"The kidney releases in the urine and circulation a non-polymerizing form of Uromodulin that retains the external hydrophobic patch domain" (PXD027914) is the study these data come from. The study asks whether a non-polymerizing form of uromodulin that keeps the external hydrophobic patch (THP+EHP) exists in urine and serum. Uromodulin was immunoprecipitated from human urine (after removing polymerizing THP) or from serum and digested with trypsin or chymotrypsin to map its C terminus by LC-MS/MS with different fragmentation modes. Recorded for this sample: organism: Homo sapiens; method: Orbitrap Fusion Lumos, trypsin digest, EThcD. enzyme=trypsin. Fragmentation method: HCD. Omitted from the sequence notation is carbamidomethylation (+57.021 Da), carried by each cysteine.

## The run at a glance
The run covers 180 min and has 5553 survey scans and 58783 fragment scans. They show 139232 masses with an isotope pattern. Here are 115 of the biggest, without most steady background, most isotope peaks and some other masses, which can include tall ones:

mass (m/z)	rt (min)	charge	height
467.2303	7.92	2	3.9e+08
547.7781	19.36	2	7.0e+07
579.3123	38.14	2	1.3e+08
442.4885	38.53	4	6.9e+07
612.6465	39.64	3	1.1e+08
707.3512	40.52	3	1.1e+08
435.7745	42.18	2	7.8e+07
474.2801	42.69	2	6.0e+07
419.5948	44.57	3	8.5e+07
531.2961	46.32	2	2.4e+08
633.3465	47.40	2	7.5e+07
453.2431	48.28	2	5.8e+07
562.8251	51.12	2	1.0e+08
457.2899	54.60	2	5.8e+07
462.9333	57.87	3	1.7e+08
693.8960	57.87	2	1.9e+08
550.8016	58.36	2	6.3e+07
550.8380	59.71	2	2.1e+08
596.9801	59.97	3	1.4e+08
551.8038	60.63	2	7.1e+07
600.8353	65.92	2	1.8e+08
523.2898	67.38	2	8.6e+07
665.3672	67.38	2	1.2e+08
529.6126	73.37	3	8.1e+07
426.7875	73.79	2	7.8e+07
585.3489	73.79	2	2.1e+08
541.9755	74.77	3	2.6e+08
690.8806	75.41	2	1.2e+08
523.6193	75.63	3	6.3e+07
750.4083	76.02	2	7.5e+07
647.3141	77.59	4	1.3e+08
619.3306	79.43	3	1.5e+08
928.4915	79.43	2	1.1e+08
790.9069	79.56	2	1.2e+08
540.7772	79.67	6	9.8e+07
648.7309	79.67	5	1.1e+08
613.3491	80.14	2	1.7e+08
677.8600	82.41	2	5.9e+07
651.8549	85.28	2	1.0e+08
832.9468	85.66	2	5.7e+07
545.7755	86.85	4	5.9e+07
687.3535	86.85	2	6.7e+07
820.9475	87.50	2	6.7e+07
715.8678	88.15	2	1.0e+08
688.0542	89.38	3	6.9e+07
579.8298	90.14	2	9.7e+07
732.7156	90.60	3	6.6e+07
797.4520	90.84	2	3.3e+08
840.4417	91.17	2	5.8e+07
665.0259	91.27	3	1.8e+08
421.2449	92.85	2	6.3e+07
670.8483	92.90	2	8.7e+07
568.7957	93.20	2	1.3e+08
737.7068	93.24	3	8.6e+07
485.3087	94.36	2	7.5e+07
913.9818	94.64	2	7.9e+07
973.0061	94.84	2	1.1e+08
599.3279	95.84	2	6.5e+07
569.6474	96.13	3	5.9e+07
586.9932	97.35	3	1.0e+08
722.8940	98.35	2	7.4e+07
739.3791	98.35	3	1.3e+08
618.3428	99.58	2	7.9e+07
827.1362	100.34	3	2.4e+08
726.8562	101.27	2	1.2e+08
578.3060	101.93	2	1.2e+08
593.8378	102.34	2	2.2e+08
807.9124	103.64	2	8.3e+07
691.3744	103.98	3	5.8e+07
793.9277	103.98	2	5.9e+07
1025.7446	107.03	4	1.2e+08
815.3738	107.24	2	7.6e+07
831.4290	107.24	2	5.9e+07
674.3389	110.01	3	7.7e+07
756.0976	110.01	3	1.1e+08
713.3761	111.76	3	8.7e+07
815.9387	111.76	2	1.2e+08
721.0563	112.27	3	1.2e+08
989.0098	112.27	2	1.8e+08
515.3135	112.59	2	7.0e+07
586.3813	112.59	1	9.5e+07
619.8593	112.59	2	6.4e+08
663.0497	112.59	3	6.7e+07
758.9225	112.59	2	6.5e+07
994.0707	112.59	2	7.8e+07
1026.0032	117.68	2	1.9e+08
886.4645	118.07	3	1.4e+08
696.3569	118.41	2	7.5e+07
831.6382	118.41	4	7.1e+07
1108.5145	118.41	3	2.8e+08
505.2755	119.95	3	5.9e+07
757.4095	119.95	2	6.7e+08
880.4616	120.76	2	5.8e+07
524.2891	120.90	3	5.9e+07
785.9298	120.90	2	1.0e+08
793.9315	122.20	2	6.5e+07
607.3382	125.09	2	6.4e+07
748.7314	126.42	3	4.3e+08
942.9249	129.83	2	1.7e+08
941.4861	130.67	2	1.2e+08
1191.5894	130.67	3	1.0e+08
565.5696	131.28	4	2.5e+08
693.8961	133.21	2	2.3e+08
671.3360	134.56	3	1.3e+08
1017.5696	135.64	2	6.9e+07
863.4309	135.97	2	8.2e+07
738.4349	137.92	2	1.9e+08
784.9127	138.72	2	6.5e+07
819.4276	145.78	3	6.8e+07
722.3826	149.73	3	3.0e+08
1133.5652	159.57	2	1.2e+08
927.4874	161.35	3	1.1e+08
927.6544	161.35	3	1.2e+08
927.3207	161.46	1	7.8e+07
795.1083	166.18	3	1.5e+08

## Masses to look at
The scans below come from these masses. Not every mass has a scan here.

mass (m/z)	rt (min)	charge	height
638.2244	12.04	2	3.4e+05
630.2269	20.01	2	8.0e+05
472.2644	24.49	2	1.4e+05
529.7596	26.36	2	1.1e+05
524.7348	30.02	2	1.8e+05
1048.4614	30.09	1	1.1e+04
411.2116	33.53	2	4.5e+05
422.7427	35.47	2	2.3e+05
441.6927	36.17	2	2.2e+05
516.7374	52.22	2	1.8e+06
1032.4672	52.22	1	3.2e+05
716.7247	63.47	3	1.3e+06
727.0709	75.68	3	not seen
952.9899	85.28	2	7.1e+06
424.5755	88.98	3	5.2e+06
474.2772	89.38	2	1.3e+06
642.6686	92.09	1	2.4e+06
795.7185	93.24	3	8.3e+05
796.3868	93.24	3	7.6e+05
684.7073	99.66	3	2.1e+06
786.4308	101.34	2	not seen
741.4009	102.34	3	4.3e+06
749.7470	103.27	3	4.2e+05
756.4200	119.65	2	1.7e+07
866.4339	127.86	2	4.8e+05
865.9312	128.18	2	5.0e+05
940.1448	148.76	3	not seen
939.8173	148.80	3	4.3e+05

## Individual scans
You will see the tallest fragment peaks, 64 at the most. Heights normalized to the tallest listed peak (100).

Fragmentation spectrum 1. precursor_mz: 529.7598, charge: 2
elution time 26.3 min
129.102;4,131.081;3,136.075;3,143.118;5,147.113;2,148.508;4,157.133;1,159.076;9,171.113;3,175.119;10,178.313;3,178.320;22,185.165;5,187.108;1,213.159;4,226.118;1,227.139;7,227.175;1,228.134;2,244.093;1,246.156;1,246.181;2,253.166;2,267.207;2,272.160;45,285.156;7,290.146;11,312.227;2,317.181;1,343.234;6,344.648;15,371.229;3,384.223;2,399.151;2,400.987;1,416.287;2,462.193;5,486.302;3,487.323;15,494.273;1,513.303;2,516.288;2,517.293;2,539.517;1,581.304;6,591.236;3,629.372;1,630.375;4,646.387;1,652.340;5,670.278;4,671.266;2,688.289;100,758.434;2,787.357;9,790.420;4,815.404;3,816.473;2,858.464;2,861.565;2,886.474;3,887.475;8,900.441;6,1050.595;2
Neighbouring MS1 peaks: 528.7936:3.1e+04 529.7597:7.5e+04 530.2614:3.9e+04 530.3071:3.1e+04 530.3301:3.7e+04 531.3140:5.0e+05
Likeliest peptide: SALVPEGDDR
Confidence in the match: 0.99
Peak identities: 131.081 (a2), 159.076 (b2), 175.119 (y1), 185.165 (int(LV-CO)), 213.159 (int(LV)), 272.160 (b3), 290.146 (y2), 343.234 (a4), 344.648 (y6++), 371.229 (b4), 399.151 (int(PEGD)), 462.193 (y4), 591.236 (y5), 670.278 (y6-H2O), 671.266 (y6-NH3), 688.289 (y6), 787.357 (y7), 900.441 (y8)

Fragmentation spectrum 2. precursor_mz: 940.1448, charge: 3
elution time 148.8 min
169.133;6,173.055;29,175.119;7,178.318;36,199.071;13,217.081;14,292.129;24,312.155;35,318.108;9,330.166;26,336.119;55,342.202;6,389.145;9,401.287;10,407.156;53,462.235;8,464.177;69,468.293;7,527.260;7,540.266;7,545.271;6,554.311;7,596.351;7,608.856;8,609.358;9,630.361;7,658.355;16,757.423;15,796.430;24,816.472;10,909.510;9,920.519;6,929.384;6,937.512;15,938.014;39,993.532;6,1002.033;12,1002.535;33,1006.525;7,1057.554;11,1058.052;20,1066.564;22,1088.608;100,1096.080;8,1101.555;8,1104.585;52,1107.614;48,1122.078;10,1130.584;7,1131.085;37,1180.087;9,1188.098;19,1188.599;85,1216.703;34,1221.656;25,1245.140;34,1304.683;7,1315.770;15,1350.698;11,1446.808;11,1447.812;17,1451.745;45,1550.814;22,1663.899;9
Likeliest peptide: ESLLDEQ[Deamidated]EGADALMVKPAGAYLDIIR
Confidence in the match: 0.90
Peak identities: 175.119 (y1), 199.071 (b2-H2O), 217.081 (b2), 292.129 (int(GAY)), 312.155 (b3-H2O), 330.166 (b3), 342.202 (int(LLD)), 401.287 (y3), 540.266 (b5-H2O), 608.856 (y11++), 609.358 (y11++ isotope), 920.519 (y8), 937.512 (y18++), 1002.033 (y19++), 1057.554 (y20-H2O++), 1058.052 (y20-H2O++ isotope), 1066.564 (y20++), 1088.608 (y10), 1122.078 (y21-H2O++), 1131.085 (y21++), 1188.599 (y22++), 1216.703 (y11), 1245.140 (y23++), 1315.770 (y12), 1446.808 (y13), 1447.812 (y13 isotope)

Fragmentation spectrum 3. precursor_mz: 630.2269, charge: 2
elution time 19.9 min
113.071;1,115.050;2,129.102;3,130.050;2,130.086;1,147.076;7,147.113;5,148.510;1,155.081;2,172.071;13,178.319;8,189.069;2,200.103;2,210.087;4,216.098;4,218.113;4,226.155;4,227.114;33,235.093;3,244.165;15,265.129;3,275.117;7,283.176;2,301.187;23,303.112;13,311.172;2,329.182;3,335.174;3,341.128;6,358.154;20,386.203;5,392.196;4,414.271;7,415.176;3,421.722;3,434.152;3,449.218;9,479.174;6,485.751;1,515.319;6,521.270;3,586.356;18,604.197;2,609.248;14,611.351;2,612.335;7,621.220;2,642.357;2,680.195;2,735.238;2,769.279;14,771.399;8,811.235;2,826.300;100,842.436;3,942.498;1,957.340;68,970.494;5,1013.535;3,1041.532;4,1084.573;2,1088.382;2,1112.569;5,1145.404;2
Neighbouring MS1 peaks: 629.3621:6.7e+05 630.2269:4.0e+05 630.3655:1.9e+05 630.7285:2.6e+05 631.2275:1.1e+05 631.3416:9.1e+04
Likeliest peptide: GGGMMGCCGGGMK
Confidence in the match: 0.99
Peak identities: 115.050 (b2), 129.102 (y1-H2O), 130.086 (y1-NH3), 147.113 (y1), 172.071 (b3), 189.069 (int(GM)), 275.117 (a4), 303.112 (b4), 335.174 (y3), 392.196 (y4), 434.152 (b5), 449.218 (y5), 479.174 (y9++), 609.248 (y6), 621.220 (p-H2O++), 769.279 (y7), 811.235 (b8), 826.300 (y8), 957.340 (y9), 1088.382 (y10), 1145.404 (y11)
Probably co-isolated: RVEASVEAQAAQ, 2+, precursor 629.82. Ions: 147.076 (y1), 218.113 (y2), 642.357 (b6), 771.399 (b7), 842.436 (b8), 970.494 (b9), 1041.532 (b10), 1112.569 (b11)

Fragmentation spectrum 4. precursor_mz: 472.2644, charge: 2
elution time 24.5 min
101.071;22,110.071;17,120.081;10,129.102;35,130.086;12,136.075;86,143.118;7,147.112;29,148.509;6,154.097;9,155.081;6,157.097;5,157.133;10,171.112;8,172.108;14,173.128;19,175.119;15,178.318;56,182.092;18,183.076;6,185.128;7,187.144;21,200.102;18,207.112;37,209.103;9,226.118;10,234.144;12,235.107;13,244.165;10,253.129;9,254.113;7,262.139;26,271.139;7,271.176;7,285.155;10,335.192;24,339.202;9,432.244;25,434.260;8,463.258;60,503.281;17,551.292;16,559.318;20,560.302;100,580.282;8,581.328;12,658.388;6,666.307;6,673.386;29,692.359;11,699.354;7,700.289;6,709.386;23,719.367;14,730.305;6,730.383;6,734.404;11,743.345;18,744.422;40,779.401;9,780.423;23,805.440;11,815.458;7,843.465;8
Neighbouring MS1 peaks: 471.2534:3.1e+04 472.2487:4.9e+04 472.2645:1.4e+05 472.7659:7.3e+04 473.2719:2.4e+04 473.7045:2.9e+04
Likeliest peptide: QAALGAGLDK
Confidence in the match: 0.99
Peak identities: 101.071 (a1), 129.102 (y1-H2O), 130.086 (y1-NH3), 143.118 (int(LG-CO)), 147.112 (y1), 157.133 (int(AL-CO)), 171.112 (int(LG)), 172.108 (a2), 182.092 (b2-H2O), 183.076 (b2-NH3), 185.128 (int(AL)), 200.102 (b2), 253.129 (b3-H2O), 254.113 (b3-NH3), 262.139 (y2), 271.139 (b3), 432.244 (y4), 463.258 (p-H2O++), 503.281 (y5), 551.292 (b7-H2O), 560.302 (y6), 673.386 (y7), 744.422 (y8), 779.401 (b9-H2O), 815.458 (y9)

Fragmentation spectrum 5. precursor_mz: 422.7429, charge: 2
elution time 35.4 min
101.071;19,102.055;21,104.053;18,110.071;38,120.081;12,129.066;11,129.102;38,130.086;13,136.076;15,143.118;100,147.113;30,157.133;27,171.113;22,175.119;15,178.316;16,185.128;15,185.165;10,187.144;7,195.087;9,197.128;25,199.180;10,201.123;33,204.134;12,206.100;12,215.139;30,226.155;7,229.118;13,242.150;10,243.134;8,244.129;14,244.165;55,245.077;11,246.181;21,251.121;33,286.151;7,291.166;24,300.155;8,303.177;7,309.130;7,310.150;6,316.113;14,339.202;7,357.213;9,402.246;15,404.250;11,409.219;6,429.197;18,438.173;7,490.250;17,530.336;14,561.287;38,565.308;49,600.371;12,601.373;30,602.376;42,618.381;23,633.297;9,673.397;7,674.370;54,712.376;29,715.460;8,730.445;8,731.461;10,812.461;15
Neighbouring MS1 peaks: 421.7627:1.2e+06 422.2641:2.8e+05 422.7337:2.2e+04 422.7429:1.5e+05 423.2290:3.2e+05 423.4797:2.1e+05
Likeliest peptide: GILADEVK
Confidence in the match: 0.85
Not ruled out: other 0.15
Peak identities: 102.055 (imm E), 129.102 (y1-H2O), 130.086 (y1-NH3), 143.118 (a2), 147.113 (y1), 171.113 (b2), 246.181 (y2), 300.155 (int(LAD)), 316.113 (int(ADE)), 357.213 (y3-H2O), 429.197 (int(LADE)), 490.250 (y4), 561.287 (y5), 674.370 (y6)

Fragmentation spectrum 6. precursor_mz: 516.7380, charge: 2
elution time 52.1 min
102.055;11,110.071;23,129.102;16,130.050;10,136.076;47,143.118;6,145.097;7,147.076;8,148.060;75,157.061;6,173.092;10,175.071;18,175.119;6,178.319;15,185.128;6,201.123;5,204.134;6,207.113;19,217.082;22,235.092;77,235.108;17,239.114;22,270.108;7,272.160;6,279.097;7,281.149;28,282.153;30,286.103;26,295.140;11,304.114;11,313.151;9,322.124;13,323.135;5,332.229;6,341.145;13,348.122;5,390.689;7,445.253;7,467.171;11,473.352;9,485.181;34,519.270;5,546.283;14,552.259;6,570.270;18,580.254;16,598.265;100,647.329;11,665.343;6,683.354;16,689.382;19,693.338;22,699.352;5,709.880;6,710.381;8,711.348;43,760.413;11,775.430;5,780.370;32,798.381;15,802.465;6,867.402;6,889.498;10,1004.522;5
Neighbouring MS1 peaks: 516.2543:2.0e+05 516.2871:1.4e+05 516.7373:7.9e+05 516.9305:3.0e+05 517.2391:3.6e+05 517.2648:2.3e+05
Likeliest peptide: HTMDLLSSE
Confidence in the match: 0.99
Peak identities: 102.055 (imm E), 110.071 (imm H), 130.050 (y1-H2O), 147.076 (int(SS-CO)), 148.060 (y1), 157.061 (int(SS-H2O)), 175.071 (int(SS)), 201.123 (int(LS)), 217.082 (y2-H2O), 235.092 (y2), 239.114 (b2), 304.114 (y3-H2O), 322.124 (y3), 348.122 (int(TMD)), 390.689 (b7-H2O++), 467.171 (b4-H2O), 485.181 (b4), 570.270 (a5), 580.254 (b5-H2O), 598.265 (b5), 683.354 (a6), 693.338 (b6-H2O), 711.348 (b6), 780.370 (b7-H2O), 798.381 (b7), 867.402 (b8-H2O)

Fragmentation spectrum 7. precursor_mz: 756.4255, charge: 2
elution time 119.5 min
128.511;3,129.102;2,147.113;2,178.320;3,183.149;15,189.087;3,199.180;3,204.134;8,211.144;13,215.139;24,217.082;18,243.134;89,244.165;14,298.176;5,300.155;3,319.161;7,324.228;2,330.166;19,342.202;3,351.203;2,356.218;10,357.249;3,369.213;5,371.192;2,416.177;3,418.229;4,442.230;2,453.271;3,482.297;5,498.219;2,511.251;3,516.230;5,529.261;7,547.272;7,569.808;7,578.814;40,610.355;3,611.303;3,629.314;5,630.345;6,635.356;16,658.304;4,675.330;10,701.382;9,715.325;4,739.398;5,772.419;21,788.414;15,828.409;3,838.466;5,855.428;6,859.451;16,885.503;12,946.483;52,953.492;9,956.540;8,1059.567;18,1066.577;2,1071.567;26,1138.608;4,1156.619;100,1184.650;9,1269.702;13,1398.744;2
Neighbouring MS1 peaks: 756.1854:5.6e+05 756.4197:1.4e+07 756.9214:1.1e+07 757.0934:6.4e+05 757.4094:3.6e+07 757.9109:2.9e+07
Likeliest peptide: IELPLSALQEVDGK
Confidence in the match: 0.90
Peak identities: 129.102 (y1-H2O), 147.113 (y1), 183.149 (int(LP-CO)), 204.134 (y2), 211.144 (int(LP)), 215.139 (a2), 243.134 (b2), 298.176 (int(PLS)), 319.161 (y3), 324.228 (int(LPL)), 356.218 (b3), 369.213 (int(PLSA)), 371.192 (int(LQE)), 418.229 (y4), 442.230 (int(ALQE)), 453.271 (b4), 482.297 (int(PLSAL)), 529.261 (y5-H2O), 547.272 (y5), 569.808 (y11-H2O++), 578.814 (y11++), 610.355 (int(PLSALQ)), 635.356 (y12++), 658.304 (y6-NH3), 675.330 (y6), 788.414 (y7), 859.451 (y8), 946.483 (y9), 1059.567 (y10), 1138.608 (y11-H2O), 1156.619 (y11), 1269.702 (y12), 1398.744 (y13)

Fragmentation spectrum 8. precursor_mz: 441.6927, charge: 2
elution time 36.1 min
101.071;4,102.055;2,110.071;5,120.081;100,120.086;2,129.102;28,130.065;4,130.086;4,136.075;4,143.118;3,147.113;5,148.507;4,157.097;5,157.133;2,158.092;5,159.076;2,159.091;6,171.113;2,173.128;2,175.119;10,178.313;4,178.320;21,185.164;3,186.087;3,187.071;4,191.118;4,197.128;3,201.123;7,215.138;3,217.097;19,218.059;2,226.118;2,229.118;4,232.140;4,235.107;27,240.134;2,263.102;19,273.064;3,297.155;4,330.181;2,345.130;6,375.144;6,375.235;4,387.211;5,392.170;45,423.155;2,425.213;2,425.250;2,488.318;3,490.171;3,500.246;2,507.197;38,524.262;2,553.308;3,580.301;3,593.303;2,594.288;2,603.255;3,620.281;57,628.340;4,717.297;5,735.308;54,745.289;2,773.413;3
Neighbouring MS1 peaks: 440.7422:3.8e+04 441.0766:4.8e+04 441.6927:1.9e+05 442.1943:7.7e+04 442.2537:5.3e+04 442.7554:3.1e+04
Likeliest peptide: FDLDCGR
Confidence in the match: 0.99
Peak identities: 120.081 (imm F), 158.092 (y1-NH3), 175.119 (y1), 201.123 (int(DL-CO)), 218.059 (int(CG)), 229.118 (int(DL)), 232.140 (y2), 235.107 (a2), 263.102 (b2), 375.144 (y3-NH3), 392.170 (y3), 490.171 (y4-NH3), 507.197 (y4), 603.255 (y5-NH3), 620.281 (y5), 717.297 (y6-H2O), 735.308 (y6)

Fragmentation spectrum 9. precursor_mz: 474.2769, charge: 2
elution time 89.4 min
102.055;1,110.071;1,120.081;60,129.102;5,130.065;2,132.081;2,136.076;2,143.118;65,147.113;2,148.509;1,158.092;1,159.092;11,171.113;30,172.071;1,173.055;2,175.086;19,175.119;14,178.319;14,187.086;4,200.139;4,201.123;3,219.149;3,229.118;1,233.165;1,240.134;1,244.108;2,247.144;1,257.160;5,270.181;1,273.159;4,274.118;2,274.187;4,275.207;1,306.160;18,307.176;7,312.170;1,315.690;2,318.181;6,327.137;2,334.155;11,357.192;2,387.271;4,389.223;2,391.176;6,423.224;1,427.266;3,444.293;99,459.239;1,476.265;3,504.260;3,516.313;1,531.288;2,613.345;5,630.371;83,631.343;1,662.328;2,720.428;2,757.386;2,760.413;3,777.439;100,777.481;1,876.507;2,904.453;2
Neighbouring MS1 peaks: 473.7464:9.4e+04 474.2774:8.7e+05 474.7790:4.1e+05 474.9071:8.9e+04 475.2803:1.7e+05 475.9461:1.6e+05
Likeliest peptide: AVFWGIVR
Confidence in the match: 0.99
Peak identities: 120.081 (imm F), 143.118 (a2), 158.092 (y1-NH3), 159.092 (imm W), 171.113 (b2), 175.119 (y1), 219.149 (int(VF-CO)), 244.108 (int(WG)), 247.144 (int(VF)), 257.160 (y2-NH3), 270.181 (int(GIV)), 274.187 (y2), 306.160 (int(FW-CO)), 307.176 (y5-NH3++), 315.690 (y5++), 318.181 (b3), 334.155 (int(FW)), 357.192 (int(WGI)), 387.271 (y3), 389.223 (y6++), 391.176 (int(FWG)), 427.266 (y4-NH3), 444.293 (y4), 476.265 (a4), 504.260 (b4), 613.345 (y5-NH3), 630.371 (y5), 760.413 (y6-NH3), 777.439 (y6), 876.507 (y7)

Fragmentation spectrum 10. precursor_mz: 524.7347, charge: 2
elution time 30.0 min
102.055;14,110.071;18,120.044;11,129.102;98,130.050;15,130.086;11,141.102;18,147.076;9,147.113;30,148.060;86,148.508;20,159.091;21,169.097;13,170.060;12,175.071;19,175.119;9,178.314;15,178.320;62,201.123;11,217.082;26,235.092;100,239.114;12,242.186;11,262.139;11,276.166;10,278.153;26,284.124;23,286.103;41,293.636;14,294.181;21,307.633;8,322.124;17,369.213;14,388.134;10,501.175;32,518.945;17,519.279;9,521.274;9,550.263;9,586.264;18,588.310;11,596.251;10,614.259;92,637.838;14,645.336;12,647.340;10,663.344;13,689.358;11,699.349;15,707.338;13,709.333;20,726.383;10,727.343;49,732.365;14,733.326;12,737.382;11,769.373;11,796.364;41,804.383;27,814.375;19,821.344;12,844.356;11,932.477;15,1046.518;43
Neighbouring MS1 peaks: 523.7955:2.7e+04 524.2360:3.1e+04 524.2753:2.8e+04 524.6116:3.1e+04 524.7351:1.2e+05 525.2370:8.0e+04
Compared with scan 6, the neutral mass is about 15.99 Da heavier. Shared peaks include scan 6's b2, y1, y2 and y3. Shifted by that mass: scan 6's b4 to 501.175, b5 to 614.259, b6 to 727.343, b7 to 814.375.
Likeliest peptide: HTM[Oxidation]DLLSSE
Confidence in the match: 0.99
Peak identities: 102.055 (imm E), 110.071 (imm H), 130.050 (y1-H2O), 148.060 (y1), 217.082 (y2-H2O), 235.092 (y2), 239.114 (b2), 307.633 (b5++), 322.124 (y3), 501.175 (b4), 550.263 (b5-CH4SO), 586.264 (a5), 596.251 (b5-H2O), 614.259 (b5), 663.344 (b6-CH4SO), 699.349 (a6), 709.333 (b6-H2O), 727.343 (b6), 796.364 (b7-H2O), 814.375 (b7)

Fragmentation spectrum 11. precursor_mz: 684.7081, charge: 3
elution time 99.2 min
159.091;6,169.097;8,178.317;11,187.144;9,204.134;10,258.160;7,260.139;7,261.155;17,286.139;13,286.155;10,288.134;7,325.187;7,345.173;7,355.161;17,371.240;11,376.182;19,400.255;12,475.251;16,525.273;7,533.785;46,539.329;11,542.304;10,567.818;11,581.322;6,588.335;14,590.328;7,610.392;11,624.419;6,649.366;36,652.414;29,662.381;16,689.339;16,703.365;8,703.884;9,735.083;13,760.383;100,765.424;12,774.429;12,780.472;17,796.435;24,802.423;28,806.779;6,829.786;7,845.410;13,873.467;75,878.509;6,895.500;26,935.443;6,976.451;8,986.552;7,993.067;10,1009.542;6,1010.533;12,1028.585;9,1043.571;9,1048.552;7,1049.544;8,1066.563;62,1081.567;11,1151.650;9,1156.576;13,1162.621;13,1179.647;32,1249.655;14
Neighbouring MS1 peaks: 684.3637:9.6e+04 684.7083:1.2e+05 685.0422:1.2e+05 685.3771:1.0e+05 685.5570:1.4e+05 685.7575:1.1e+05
Likeliest peptide: TIRPAIQDNGLIGDLVDNK
Confidence in the match: 0.99
Peak identities: 169.097 (int(PA)), 187.144 (a2), 261.155 (y2), 286.139 (int(IGD)), 286.155 (y5-NH3++), 371.240 (b3), 376.182 (y3), 475.251 (y4), 525.273 (b10-NH3++), 533.785 (b10++), 539.329 (b5), 581.322 (b11-H2O++), 588.335 (y5), 590.328 (b11++), 624.419 (a6), 652.414 (b6), 703.365 (y6), 760.383 (y7), 780.472 (b7), 873.467 (y8), 895.500 (b8), 986.552 (y9), 1009.542 (b9), 1043.571 (y10), 1048.552 (b10-H2O), 1049.544 (b10-NH3), 1066.563 (b10), 1151.650 (a11), 1162.621 (b11-NH3), 1179.647 (b11)
Probably co-isolated: RSVQAM[Oxidation]LPAADVFPYTIR, 3+, precursor 684.36. Ions: 542.304 (b5), 649.366 (y5), 689.339 (b6), 796.435 (y6), 802.423 (b7), 1010.533 (y8), 1081.567 (y9), 1156.576 (b11), 1249.655 (y11)

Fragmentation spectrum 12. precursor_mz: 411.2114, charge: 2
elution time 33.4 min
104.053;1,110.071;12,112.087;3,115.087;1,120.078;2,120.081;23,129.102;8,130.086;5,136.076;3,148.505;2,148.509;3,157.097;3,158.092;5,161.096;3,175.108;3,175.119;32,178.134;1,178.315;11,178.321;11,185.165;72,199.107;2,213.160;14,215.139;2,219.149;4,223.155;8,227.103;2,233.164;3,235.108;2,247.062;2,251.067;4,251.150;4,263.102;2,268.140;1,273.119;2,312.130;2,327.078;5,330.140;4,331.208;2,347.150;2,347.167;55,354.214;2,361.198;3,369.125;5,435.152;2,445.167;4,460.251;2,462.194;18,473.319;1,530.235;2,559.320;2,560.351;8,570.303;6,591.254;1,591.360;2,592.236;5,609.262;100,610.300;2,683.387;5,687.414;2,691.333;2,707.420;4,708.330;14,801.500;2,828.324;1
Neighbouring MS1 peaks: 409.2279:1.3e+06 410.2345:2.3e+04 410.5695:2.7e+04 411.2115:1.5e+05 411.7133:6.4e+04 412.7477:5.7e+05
Likeliest peptide: LVFDGDR
Confidence in the match: 0.90
Peak identities: 112.087 (imm R-NH3), 120.081 (imm F), 158.092 (y1-NH3), 175.119 (y1), 185.165 (a2), 213.160 (b2), 235.108 (int(FD-CO)), 263.102 (int(FD)), 273.119 (y2-NH3), 330.140 (y3-NH3), 347.167 (y3), 435.152 (int(FDGD)), 445.167 (y4-NH3), 462.194 (y4), 591.254 (y5-H2O), 592.236 (y5-NH3), 609.262 (y5), 708.330 (y6)

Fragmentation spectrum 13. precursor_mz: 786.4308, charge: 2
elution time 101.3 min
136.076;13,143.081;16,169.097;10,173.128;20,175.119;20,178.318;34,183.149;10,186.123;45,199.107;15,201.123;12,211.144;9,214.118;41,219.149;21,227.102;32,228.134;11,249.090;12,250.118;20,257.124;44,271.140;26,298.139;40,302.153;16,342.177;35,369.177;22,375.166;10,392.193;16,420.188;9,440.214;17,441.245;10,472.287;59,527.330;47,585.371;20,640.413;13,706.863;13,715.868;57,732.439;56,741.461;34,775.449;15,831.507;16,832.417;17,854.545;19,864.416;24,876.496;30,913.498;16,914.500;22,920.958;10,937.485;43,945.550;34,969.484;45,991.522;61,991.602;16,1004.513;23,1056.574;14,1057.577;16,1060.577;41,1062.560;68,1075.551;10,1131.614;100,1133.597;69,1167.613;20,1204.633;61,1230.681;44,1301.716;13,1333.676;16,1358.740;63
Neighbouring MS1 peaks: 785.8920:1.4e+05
Likeliest peptide: NVGAVADNVFLPVTR
Confidence in the match: 0.99
Peak identities: 175.119 (y1), 186.123 (a2), 214.118 (b2), 228.134 (int(VGA)), 271.140 (b3), 342.177 (b4), 441.245 (b5), 472.287 (y4), 585.371 (y5), 732.439 (y6), 831.507 (y7), 945.550 (y8), 969.484 (b10-H2O), 1060.577 (y9), 1131.614 (y10), 1230.681 (y11), 1301.716 (y12), 1358.740 (y13)

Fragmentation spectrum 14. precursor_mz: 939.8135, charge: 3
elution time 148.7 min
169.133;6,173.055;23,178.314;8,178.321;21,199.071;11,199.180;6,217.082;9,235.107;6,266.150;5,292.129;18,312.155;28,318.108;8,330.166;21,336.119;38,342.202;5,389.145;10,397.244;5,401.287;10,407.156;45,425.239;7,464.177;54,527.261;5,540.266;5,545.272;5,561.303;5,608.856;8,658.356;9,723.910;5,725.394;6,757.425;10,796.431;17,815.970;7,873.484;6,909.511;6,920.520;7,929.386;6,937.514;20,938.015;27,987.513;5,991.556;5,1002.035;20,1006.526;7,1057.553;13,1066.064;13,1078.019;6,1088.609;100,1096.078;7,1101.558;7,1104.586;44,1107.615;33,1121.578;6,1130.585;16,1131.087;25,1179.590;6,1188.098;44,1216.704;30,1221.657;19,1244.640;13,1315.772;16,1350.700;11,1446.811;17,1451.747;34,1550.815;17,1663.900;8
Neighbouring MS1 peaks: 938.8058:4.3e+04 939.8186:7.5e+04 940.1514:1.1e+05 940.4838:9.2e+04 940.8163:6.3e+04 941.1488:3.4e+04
Against scan 2, the neutral mass is about 0.99 Da lighter. The peaks in common include scan 2's y8, y10, y11, y11++, y12, y13, y18++ and y19++. Moved by the same mass, divided by the ion's charge: that scan's y20++ to 1066.064, y21++ to 1130.585, y22++ to 1188.098, y23++ to 1244.640.
Likeliest peptide: ESLLDEQEGADALMVKPAGAYLDIIR
Confidence in the match: 0.99
Peak identities: 199.071 (b2-H2O), 217.082 (b2), 235.107 (int(AY)), 292.129 (int(GAY)), 312.155 (b3-H2O), 330.166 (b3), 342.202 (int(LLD)), 401.287 (y3), 425.239 (b4-H2O), 540.266 (b5-H2O), 608.856 (y11++), 723.910 (y13++), 815.970 (y15++), 873.484 (y16++), 920.520 (y8), 937.514 (y18++), 938.015 (y18++ isotope), 991.556 (y9), 1002.035 (y19++), 1057.553 (y20-NH3++), 1066.064 (y20++), 1088.609 (y10), 1121.578 (y21-H2O++), 1130.585 (y21++), 1131.087 (y21++ isotope), 1179.590 (y22-NH3++), 1188.098 (y22++), 1216.704 (y11), 1244.640 (y23++), 1315.772 (y12), 1446.811 (y13)

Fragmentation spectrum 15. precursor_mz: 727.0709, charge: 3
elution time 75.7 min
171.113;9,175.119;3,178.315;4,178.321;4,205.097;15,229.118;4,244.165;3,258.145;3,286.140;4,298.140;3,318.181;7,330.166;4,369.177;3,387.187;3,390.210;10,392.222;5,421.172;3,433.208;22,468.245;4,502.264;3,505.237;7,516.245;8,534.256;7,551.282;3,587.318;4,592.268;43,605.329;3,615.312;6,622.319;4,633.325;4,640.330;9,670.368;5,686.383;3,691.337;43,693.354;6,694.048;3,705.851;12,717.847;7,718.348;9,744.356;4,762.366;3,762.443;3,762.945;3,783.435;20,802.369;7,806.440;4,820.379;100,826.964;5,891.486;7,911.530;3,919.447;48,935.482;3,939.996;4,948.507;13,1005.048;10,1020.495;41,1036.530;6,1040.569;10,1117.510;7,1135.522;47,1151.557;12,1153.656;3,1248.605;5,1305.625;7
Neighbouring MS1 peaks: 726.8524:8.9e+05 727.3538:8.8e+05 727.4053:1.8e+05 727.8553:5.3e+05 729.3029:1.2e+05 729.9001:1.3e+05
Likeliest peptide: VALNEELEKIEKPAGISNPK
Confidence in the match: 0.90
Peak identities: 171.113 (b2), 244.165 (y2), 392.222 (y8++), 670.368 (y18+++), 686.383 (y7), 694.048 (y19+++), 762.443 (y14++), 762.945 (y14++ isotope), 783.435 (y8), 826.964 (y15++), 891.486 (y16++), 911.530 (y9), 939.996 (y17-NH3++), 948.507 (y17++), 1005.048 (y18++), 1040.569 (y10), 1153.656 (y11)
Probably co-isolated: FGLDTVEVSDNTR, 2+, precursor 726.85. Ions: 175.119 (y1), 205.097 (b2), 318.181 (b3), 390.210 (y3), 433.208 (b4), 505.237 (y4), 534.256 (b5), 592.268 (y5), 633.325 (b6), 691.337 (y6), 762.366 (b7), 820.379 (y7), 919.447 (y8), 1020.495 (y9), 1135.522 (y10), 1248.605 (y11), 1305.625 (y12)

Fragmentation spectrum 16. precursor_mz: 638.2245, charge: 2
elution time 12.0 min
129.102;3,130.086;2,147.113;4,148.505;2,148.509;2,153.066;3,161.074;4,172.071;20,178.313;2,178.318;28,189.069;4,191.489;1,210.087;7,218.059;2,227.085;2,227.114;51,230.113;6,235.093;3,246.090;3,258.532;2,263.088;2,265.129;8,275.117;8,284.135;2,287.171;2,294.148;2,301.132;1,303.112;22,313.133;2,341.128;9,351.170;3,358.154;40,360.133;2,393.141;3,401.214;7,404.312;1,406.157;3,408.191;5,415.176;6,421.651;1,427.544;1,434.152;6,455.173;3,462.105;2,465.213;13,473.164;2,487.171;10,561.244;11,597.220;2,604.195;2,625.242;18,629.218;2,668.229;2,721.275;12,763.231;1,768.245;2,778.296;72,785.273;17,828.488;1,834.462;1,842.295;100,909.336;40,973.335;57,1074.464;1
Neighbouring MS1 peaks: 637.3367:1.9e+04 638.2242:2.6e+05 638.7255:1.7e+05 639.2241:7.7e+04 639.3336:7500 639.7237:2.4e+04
Relative to scan 3, this peptide measures about 16.00 Da heavier. Recurring here: that scan's b3, b4, b5 and y1. Moved by the same mass: scan 3's y3 to 351.170, y4 to 408.191, y5 to 465.213, y6 to 625.242, y7 to 785.273.
Likeliest peptide: GGGMMGCCGGGM[Oxidation]K
Confidence in the match: 0.99
Peak identities: 129.102 (y1-H2O), 130.086 (y1-NH3), 147.113 (y1), 161.074 (int(GM-CO)), 172.071 (b3), 189.069 (int(GM)), 218.059 (int(GC)), 235.093 (int(MM-CO)), 246.090 (int(GGM)), 263.088 (int(MM)), 275.117 (a4), 287.171 (y3-CH4SO), 294.148 (y2), 303.112 (b4), 351.170 (y3), 393.141 (y7++), 401.214 (y5-CH4SO), 406.157 (a5), 408.191 (y4), 421.651 (y8++), 434.152 (b5), 455.173 (y9-CH4SO++), 465.213 (y5), 473.164 (b6-H2O), 487.171 (y9++), 561.244 (y6-CH4SO), 625.242 (y6), 629.218 (p-H2O++), 721.275 (y7-CH4SO), 768.245 (y7-NH3), 778.296 (y8-CH4SO), 785.273 (y7), 842.295 (y8), 909.336 (y9-CH4SO), 973.335 (y9)

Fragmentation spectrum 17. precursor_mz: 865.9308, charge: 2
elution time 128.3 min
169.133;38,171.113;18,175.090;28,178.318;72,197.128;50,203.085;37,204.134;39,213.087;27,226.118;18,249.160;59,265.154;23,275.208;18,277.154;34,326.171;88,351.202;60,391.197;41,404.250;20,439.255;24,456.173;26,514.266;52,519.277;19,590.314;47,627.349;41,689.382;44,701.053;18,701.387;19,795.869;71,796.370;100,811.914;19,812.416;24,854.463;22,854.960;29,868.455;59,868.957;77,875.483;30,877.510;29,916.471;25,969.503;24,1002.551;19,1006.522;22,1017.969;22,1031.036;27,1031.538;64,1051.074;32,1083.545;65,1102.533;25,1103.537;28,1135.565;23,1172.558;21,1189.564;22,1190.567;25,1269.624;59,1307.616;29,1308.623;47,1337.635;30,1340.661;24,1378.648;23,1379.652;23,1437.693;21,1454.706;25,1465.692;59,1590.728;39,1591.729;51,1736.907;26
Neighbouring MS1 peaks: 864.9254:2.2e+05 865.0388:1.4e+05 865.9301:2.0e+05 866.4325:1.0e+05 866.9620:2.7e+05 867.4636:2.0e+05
Likeliest peptide: LYNAWNDNILYFGK
Confidence in the match: 0.98
Peak identities: 204.134 (y2), 249.160 (a2), 277.154 (b2), 351.202 (y3), 391.197 (b3), 514.266 (y4), 627.349 (y5), 969.503 (y8), 1083.545 (y9), 1269.624 (y10), 1340.661 (y11), 1454.706 (y12)

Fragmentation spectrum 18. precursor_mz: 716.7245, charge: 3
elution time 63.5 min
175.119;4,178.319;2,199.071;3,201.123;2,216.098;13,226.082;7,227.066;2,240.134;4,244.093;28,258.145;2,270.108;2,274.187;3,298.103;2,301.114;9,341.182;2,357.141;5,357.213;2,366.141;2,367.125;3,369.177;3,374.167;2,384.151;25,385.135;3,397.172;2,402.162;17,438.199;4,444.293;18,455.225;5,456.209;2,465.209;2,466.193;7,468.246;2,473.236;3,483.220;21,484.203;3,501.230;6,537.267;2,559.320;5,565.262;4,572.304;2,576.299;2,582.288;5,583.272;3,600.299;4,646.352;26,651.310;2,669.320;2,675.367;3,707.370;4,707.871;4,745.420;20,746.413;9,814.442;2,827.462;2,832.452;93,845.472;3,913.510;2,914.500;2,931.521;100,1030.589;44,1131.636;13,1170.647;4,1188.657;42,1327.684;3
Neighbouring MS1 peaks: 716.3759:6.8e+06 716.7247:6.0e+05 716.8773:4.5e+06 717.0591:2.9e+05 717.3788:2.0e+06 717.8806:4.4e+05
Likeliest peptide: VETNKGVVSLSSTVAVTEAQK picked at isotope +1
Confidence in the match: 0.90
Peak identities: 201.123 (a2), 258.145 (y2-NH3), 572.304 (b5), 576.299 (y5), 675.367 (y6), 827.462 (b8), 845.472 (y8), 914.500 (b9)

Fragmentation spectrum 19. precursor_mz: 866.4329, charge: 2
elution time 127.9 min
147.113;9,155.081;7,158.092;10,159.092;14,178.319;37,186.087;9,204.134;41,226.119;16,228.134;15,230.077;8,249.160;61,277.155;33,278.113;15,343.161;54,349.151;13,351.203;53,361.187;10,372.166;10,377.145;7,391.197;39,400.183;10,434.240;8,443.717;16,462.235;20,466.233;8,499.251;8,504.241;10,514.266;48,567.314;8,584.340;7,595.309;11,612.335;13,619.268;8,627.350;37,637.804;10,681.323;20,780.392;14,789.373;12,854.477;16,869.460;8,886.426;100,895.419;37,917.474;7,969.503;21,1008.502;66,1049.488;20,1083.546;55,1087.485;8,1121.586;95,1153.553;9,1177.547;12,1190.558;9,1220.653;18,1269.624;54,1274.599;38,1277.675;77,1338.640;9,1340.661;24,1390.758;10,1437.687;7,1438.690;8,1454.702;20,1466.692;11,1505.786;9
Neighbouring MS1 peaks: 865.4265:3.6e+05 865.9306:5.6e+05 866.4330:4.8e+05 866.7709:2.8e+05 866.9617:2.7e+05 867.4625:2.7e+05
Likeliest peptide: LYNAWNDNILYFGK picked at isotope +1
Confidence in the match: 0.95
Peak identities: 147.113 (y1), 159.092 (imm W), 204.134 (y2), 249.160 (a2), 277.155 (b2), 343.161 (int(DNI)), 349.151 (int(YNA)), 351.203 (y3), 372.166 (int(NAW)), 391.197 (b3), 434.240 (a4), 462.235 (b4), 514.266 (y4), 627.350 (y5), 854.477 (y7), 969.503 (y8), 1083.546 (y9), 1087.485 (b9-NH3), 1269.624 (y10), 1340.661 (y11), 1437.687 (y12-NH3), 1438.690 (y12-NH3 isotope), 1454.702 (y12)

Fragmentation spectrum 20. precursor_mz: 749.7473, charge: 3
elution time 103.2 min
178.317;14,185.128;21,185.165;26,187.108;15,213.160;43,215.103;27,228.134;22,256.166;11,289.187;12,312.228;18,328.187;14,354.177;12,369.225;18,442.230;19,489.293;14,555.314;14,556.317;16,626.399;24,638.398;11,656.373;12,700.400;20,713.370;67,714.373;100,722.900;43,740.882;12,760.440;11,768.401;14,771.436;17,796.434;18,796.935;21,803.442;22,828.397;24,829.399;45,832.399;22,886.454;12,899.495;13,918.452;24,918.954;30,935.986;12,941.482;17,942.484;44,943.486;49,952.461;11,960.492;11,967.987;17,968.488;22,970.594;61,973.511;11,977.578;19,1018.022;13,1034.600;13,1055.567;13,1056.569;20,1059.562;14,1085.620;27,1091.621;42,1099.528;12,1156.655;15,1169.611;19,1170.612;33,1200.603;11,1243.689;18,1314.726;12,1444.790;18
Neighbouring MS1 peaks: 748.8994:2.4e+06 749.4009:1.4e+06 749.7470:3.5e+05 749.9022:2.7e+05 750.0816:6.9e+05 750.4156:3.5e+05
Likeliest peptide: not identified

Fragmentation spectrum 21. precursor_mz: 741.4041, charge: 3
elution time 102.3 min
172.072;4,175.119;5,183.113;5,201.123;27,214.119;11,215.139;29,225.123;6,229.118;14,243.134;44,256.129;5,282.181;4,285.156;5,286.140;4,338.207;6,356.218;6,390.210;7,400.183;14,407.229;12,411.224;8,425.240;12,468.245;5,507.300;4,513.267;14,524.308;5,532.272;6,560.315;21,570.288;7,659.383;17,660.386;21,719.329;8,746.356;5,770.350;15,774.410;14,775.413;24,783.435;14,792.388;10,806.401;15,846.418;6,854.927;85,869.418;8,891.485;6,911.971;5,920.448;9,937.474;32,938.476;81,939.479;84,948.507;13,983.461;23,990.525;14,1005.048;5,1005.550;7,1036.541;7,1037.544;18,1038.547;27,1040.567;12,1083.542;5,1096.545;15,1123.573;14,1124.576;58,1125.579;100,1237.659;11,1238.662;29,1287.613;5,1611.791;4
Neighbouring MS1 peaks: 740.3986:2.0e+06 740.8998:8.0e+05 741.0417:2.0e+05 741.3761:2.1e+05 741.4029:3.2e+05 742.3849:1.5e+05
Likeliest peptide: [Carbamyl]-VALNEELEKIEKPAGISNPK
Confidence in the match: 0.30
Not ruled out: other 0.70
Peak identities: 214.119 (b2), 570.288 (b5), 783.435 (y8), 891.485 (y16++), 948.507 (y17++), 1005.048 (y18++), 1005.550 (y18++ isotope), 1038.547 (b19++), 1040.567 (y10)

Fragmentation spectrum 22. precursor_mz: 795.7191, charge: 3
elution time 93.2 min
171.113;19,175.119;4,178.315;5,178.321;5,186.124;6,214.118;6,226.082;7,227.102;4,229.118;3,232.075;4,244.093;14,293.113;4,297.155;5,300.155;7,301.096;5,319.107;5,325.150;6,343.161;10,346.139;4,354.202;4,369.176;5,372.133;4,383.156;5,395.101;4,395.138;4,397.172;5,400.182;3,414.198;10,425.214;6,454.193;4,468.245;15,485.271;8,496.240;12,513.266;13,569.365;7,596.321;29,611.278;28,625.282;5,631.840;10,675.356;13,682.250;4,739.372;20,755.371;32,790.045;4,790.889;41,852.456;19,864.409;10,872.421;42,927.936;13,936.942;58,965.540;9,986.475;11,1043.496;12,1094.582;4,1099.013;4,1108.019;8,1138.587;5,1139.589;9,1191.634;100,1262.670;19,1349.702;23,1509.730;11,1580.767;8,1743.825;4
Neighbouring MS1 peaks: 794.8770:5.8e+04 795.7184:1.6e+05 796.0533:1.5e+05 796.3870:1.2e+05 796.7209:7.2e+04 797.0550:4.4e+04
Likeliest peptide: GIENVEYACSAPEILKGEYSR
Confidence in the match: 0.99
Peak identities: 171.113 (b2), 175.119 (y1), 186.124 (int(KG)), 214.118 (int(NV)), 226.082 (int(EN-H2O)), 227.102 (int(PE)), 229.118 (int(VE)), 232.075 (int(AC)), 244.093 (int(EN)), 293.113 (int(EY)), 300.155 (b3), 301.096 (int(ACS-H2O)), 319.107 (int(ACS)), 325.150 (int(ENV-H2O)), 343.161 (int(ENV)), 395.138 (int(YAC)), 397.172 (b4-NH3), 414.198 (b4), 425.214 (y3), 485.271 (a5), 496.240 (b5-NH3), 513.266 (b5), 596.321 (y10++), 611.278 (y5), 625.282 (b6-NH3), 631.840 (y11++), 675.356 (y12++), 739.372 (y6), 755.371 (y13++), 790.045 (p-NH3+++), 790.889 (y14++), 852.456 (y7), 872.421 (y15++), 927.936 (y16-H2O++), 936.942 (y16++), 965.540 (y8), 986.475 (y17++), 1043.496 (y18++), 1094.582 (y9), 1099.013 (y19-H2O++), 1108.019 (y19++), 1191.634 (y10), 1262.670 (y11), 1349.702 (y12), 1509.730 (y13), 1580.767 (y14), 1743.825 (y15)

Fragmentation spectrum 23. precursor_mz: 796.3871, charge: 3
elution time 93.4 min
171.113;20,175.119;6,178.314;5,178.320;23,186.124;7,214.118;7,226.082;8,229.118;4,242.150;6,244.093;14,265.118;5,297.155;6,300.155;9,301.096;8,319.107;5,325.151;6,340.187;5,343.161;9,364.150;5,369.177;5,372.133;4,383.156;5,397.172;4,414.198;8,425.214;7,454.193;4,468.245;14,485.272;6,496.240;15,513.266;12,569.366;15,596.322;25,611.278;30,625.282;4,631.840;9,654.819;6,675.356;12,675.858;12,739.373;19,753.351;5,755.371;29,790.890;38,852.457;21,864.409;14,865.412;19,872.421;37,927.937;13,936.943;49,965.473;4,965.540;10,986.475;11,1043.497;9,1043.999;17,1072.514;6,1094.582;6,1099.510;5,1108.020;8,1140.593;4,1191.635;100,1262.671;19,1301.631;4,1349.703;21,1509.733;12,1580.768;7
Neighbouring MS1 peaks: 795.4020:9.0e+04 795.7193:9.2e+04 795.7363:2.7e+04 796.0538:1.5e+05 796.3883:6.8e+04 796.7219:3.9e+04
Likeliest peptide: GIENVEYACSAPEILKGEYSR picked at isotope +2
Confidence in the match: 0.99
Peak identities: 171.113 (b2), 175.119 (y1), 186.124 (int(KG)), 214.118 (int(NV)), 226.082 (int(EN-H2O)), 229.118 (int(VE)), 244.093 (int(EN)), 300.155 (b3), 301.096 (int(ACS-H2O)), 319.107 (int(ACS)), 325.151 (int(ENV-H2O)), 340.187 (int(PEI)), 343.161 (int(ENV)), 364.150 (int(EYA)), 397.172 (b4-NH3), 414.198 (b4), 425.214 (y3), 485.272 (a5), 496.240 (b5-NH3), 513.266 (b5), 596.322 (y10++), 611.278 (y5), 625.282 (b6-NH3), 631.840 (y11++), 675.356 (y12++), 675.858 (y12++ isotope), 739.373 (y6), 755.371 (y13++), 790.890 (y14++), 852.457 (y7), 872.421 (y15++), 927.937 (y16-H2O++), 936.943 (y16++), 965.540 (y8), 986.475 (y17++), 1043.497 (y18++), 1043.999 (y18++ isotope), 1094.582 (y9), 1099.510 (y19-NH3++), 1108.020 (y19++), 1191.635 (y10), 1262.671 (y11), 1349.703 (y12), 1509.733 (y13), 1580.768 (y14)

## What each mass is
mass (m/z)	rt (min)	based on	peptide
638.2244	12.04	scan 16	GGGMMGCCGGGM[Oxidation]K
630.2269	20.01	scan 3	GGGMMGCCGGGMK
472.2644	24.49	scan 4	QAALGAGLDK
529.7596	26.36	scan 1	SALVPEGDDR
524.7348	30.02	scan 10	HTM[Oxidation]DLLSSE
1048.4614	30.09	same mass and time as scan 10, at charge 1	HTM[Oxidation]DLLSSE
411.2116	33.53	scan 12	LVFDGDR
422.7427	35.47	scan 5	GILADEVK
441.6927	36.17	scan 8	FDLDCGR
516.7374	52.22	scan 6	HTMDLLSSE
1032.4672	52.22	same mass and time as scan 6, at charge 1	HTMDLLSSE
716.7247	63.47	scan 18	VETNKGVVSLSSTVAVTEAQK picked at isotope +1
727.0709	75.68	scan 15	VALNEELEKIEKPAGISNPK
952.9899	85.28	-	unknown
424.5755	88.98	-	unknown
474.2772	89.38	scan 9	AVFWGIVR
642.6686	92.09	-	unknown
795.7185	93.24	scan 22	GIENVEYACSAPEILKGEYSR
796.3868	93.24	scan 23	GIENVEYACSAPEILKGEYSR picked at isotope +2
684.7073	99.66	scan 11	TIRPAIQDNGLIGDLVDNK
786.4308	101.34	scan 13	NVGAVADNVFLPVTR
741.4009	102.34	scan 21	[Carbamyl]-VALNEELEKIEKPAGISNPK (only a guess)
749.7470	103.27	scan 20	unknown
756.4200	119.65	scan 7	IELPLSALQEVDGK
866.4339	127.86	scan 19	LYNAWNDNILYFGK picked at isotope +1
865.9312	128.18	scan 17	LYNAWNDNILYFGK
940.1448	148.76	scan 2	ESLLDEQ[Deamidated]EGADALMVKPAGAYLDIIR
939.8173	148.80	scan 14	ESLLDEQEGADALMVKPAGAYLDIIR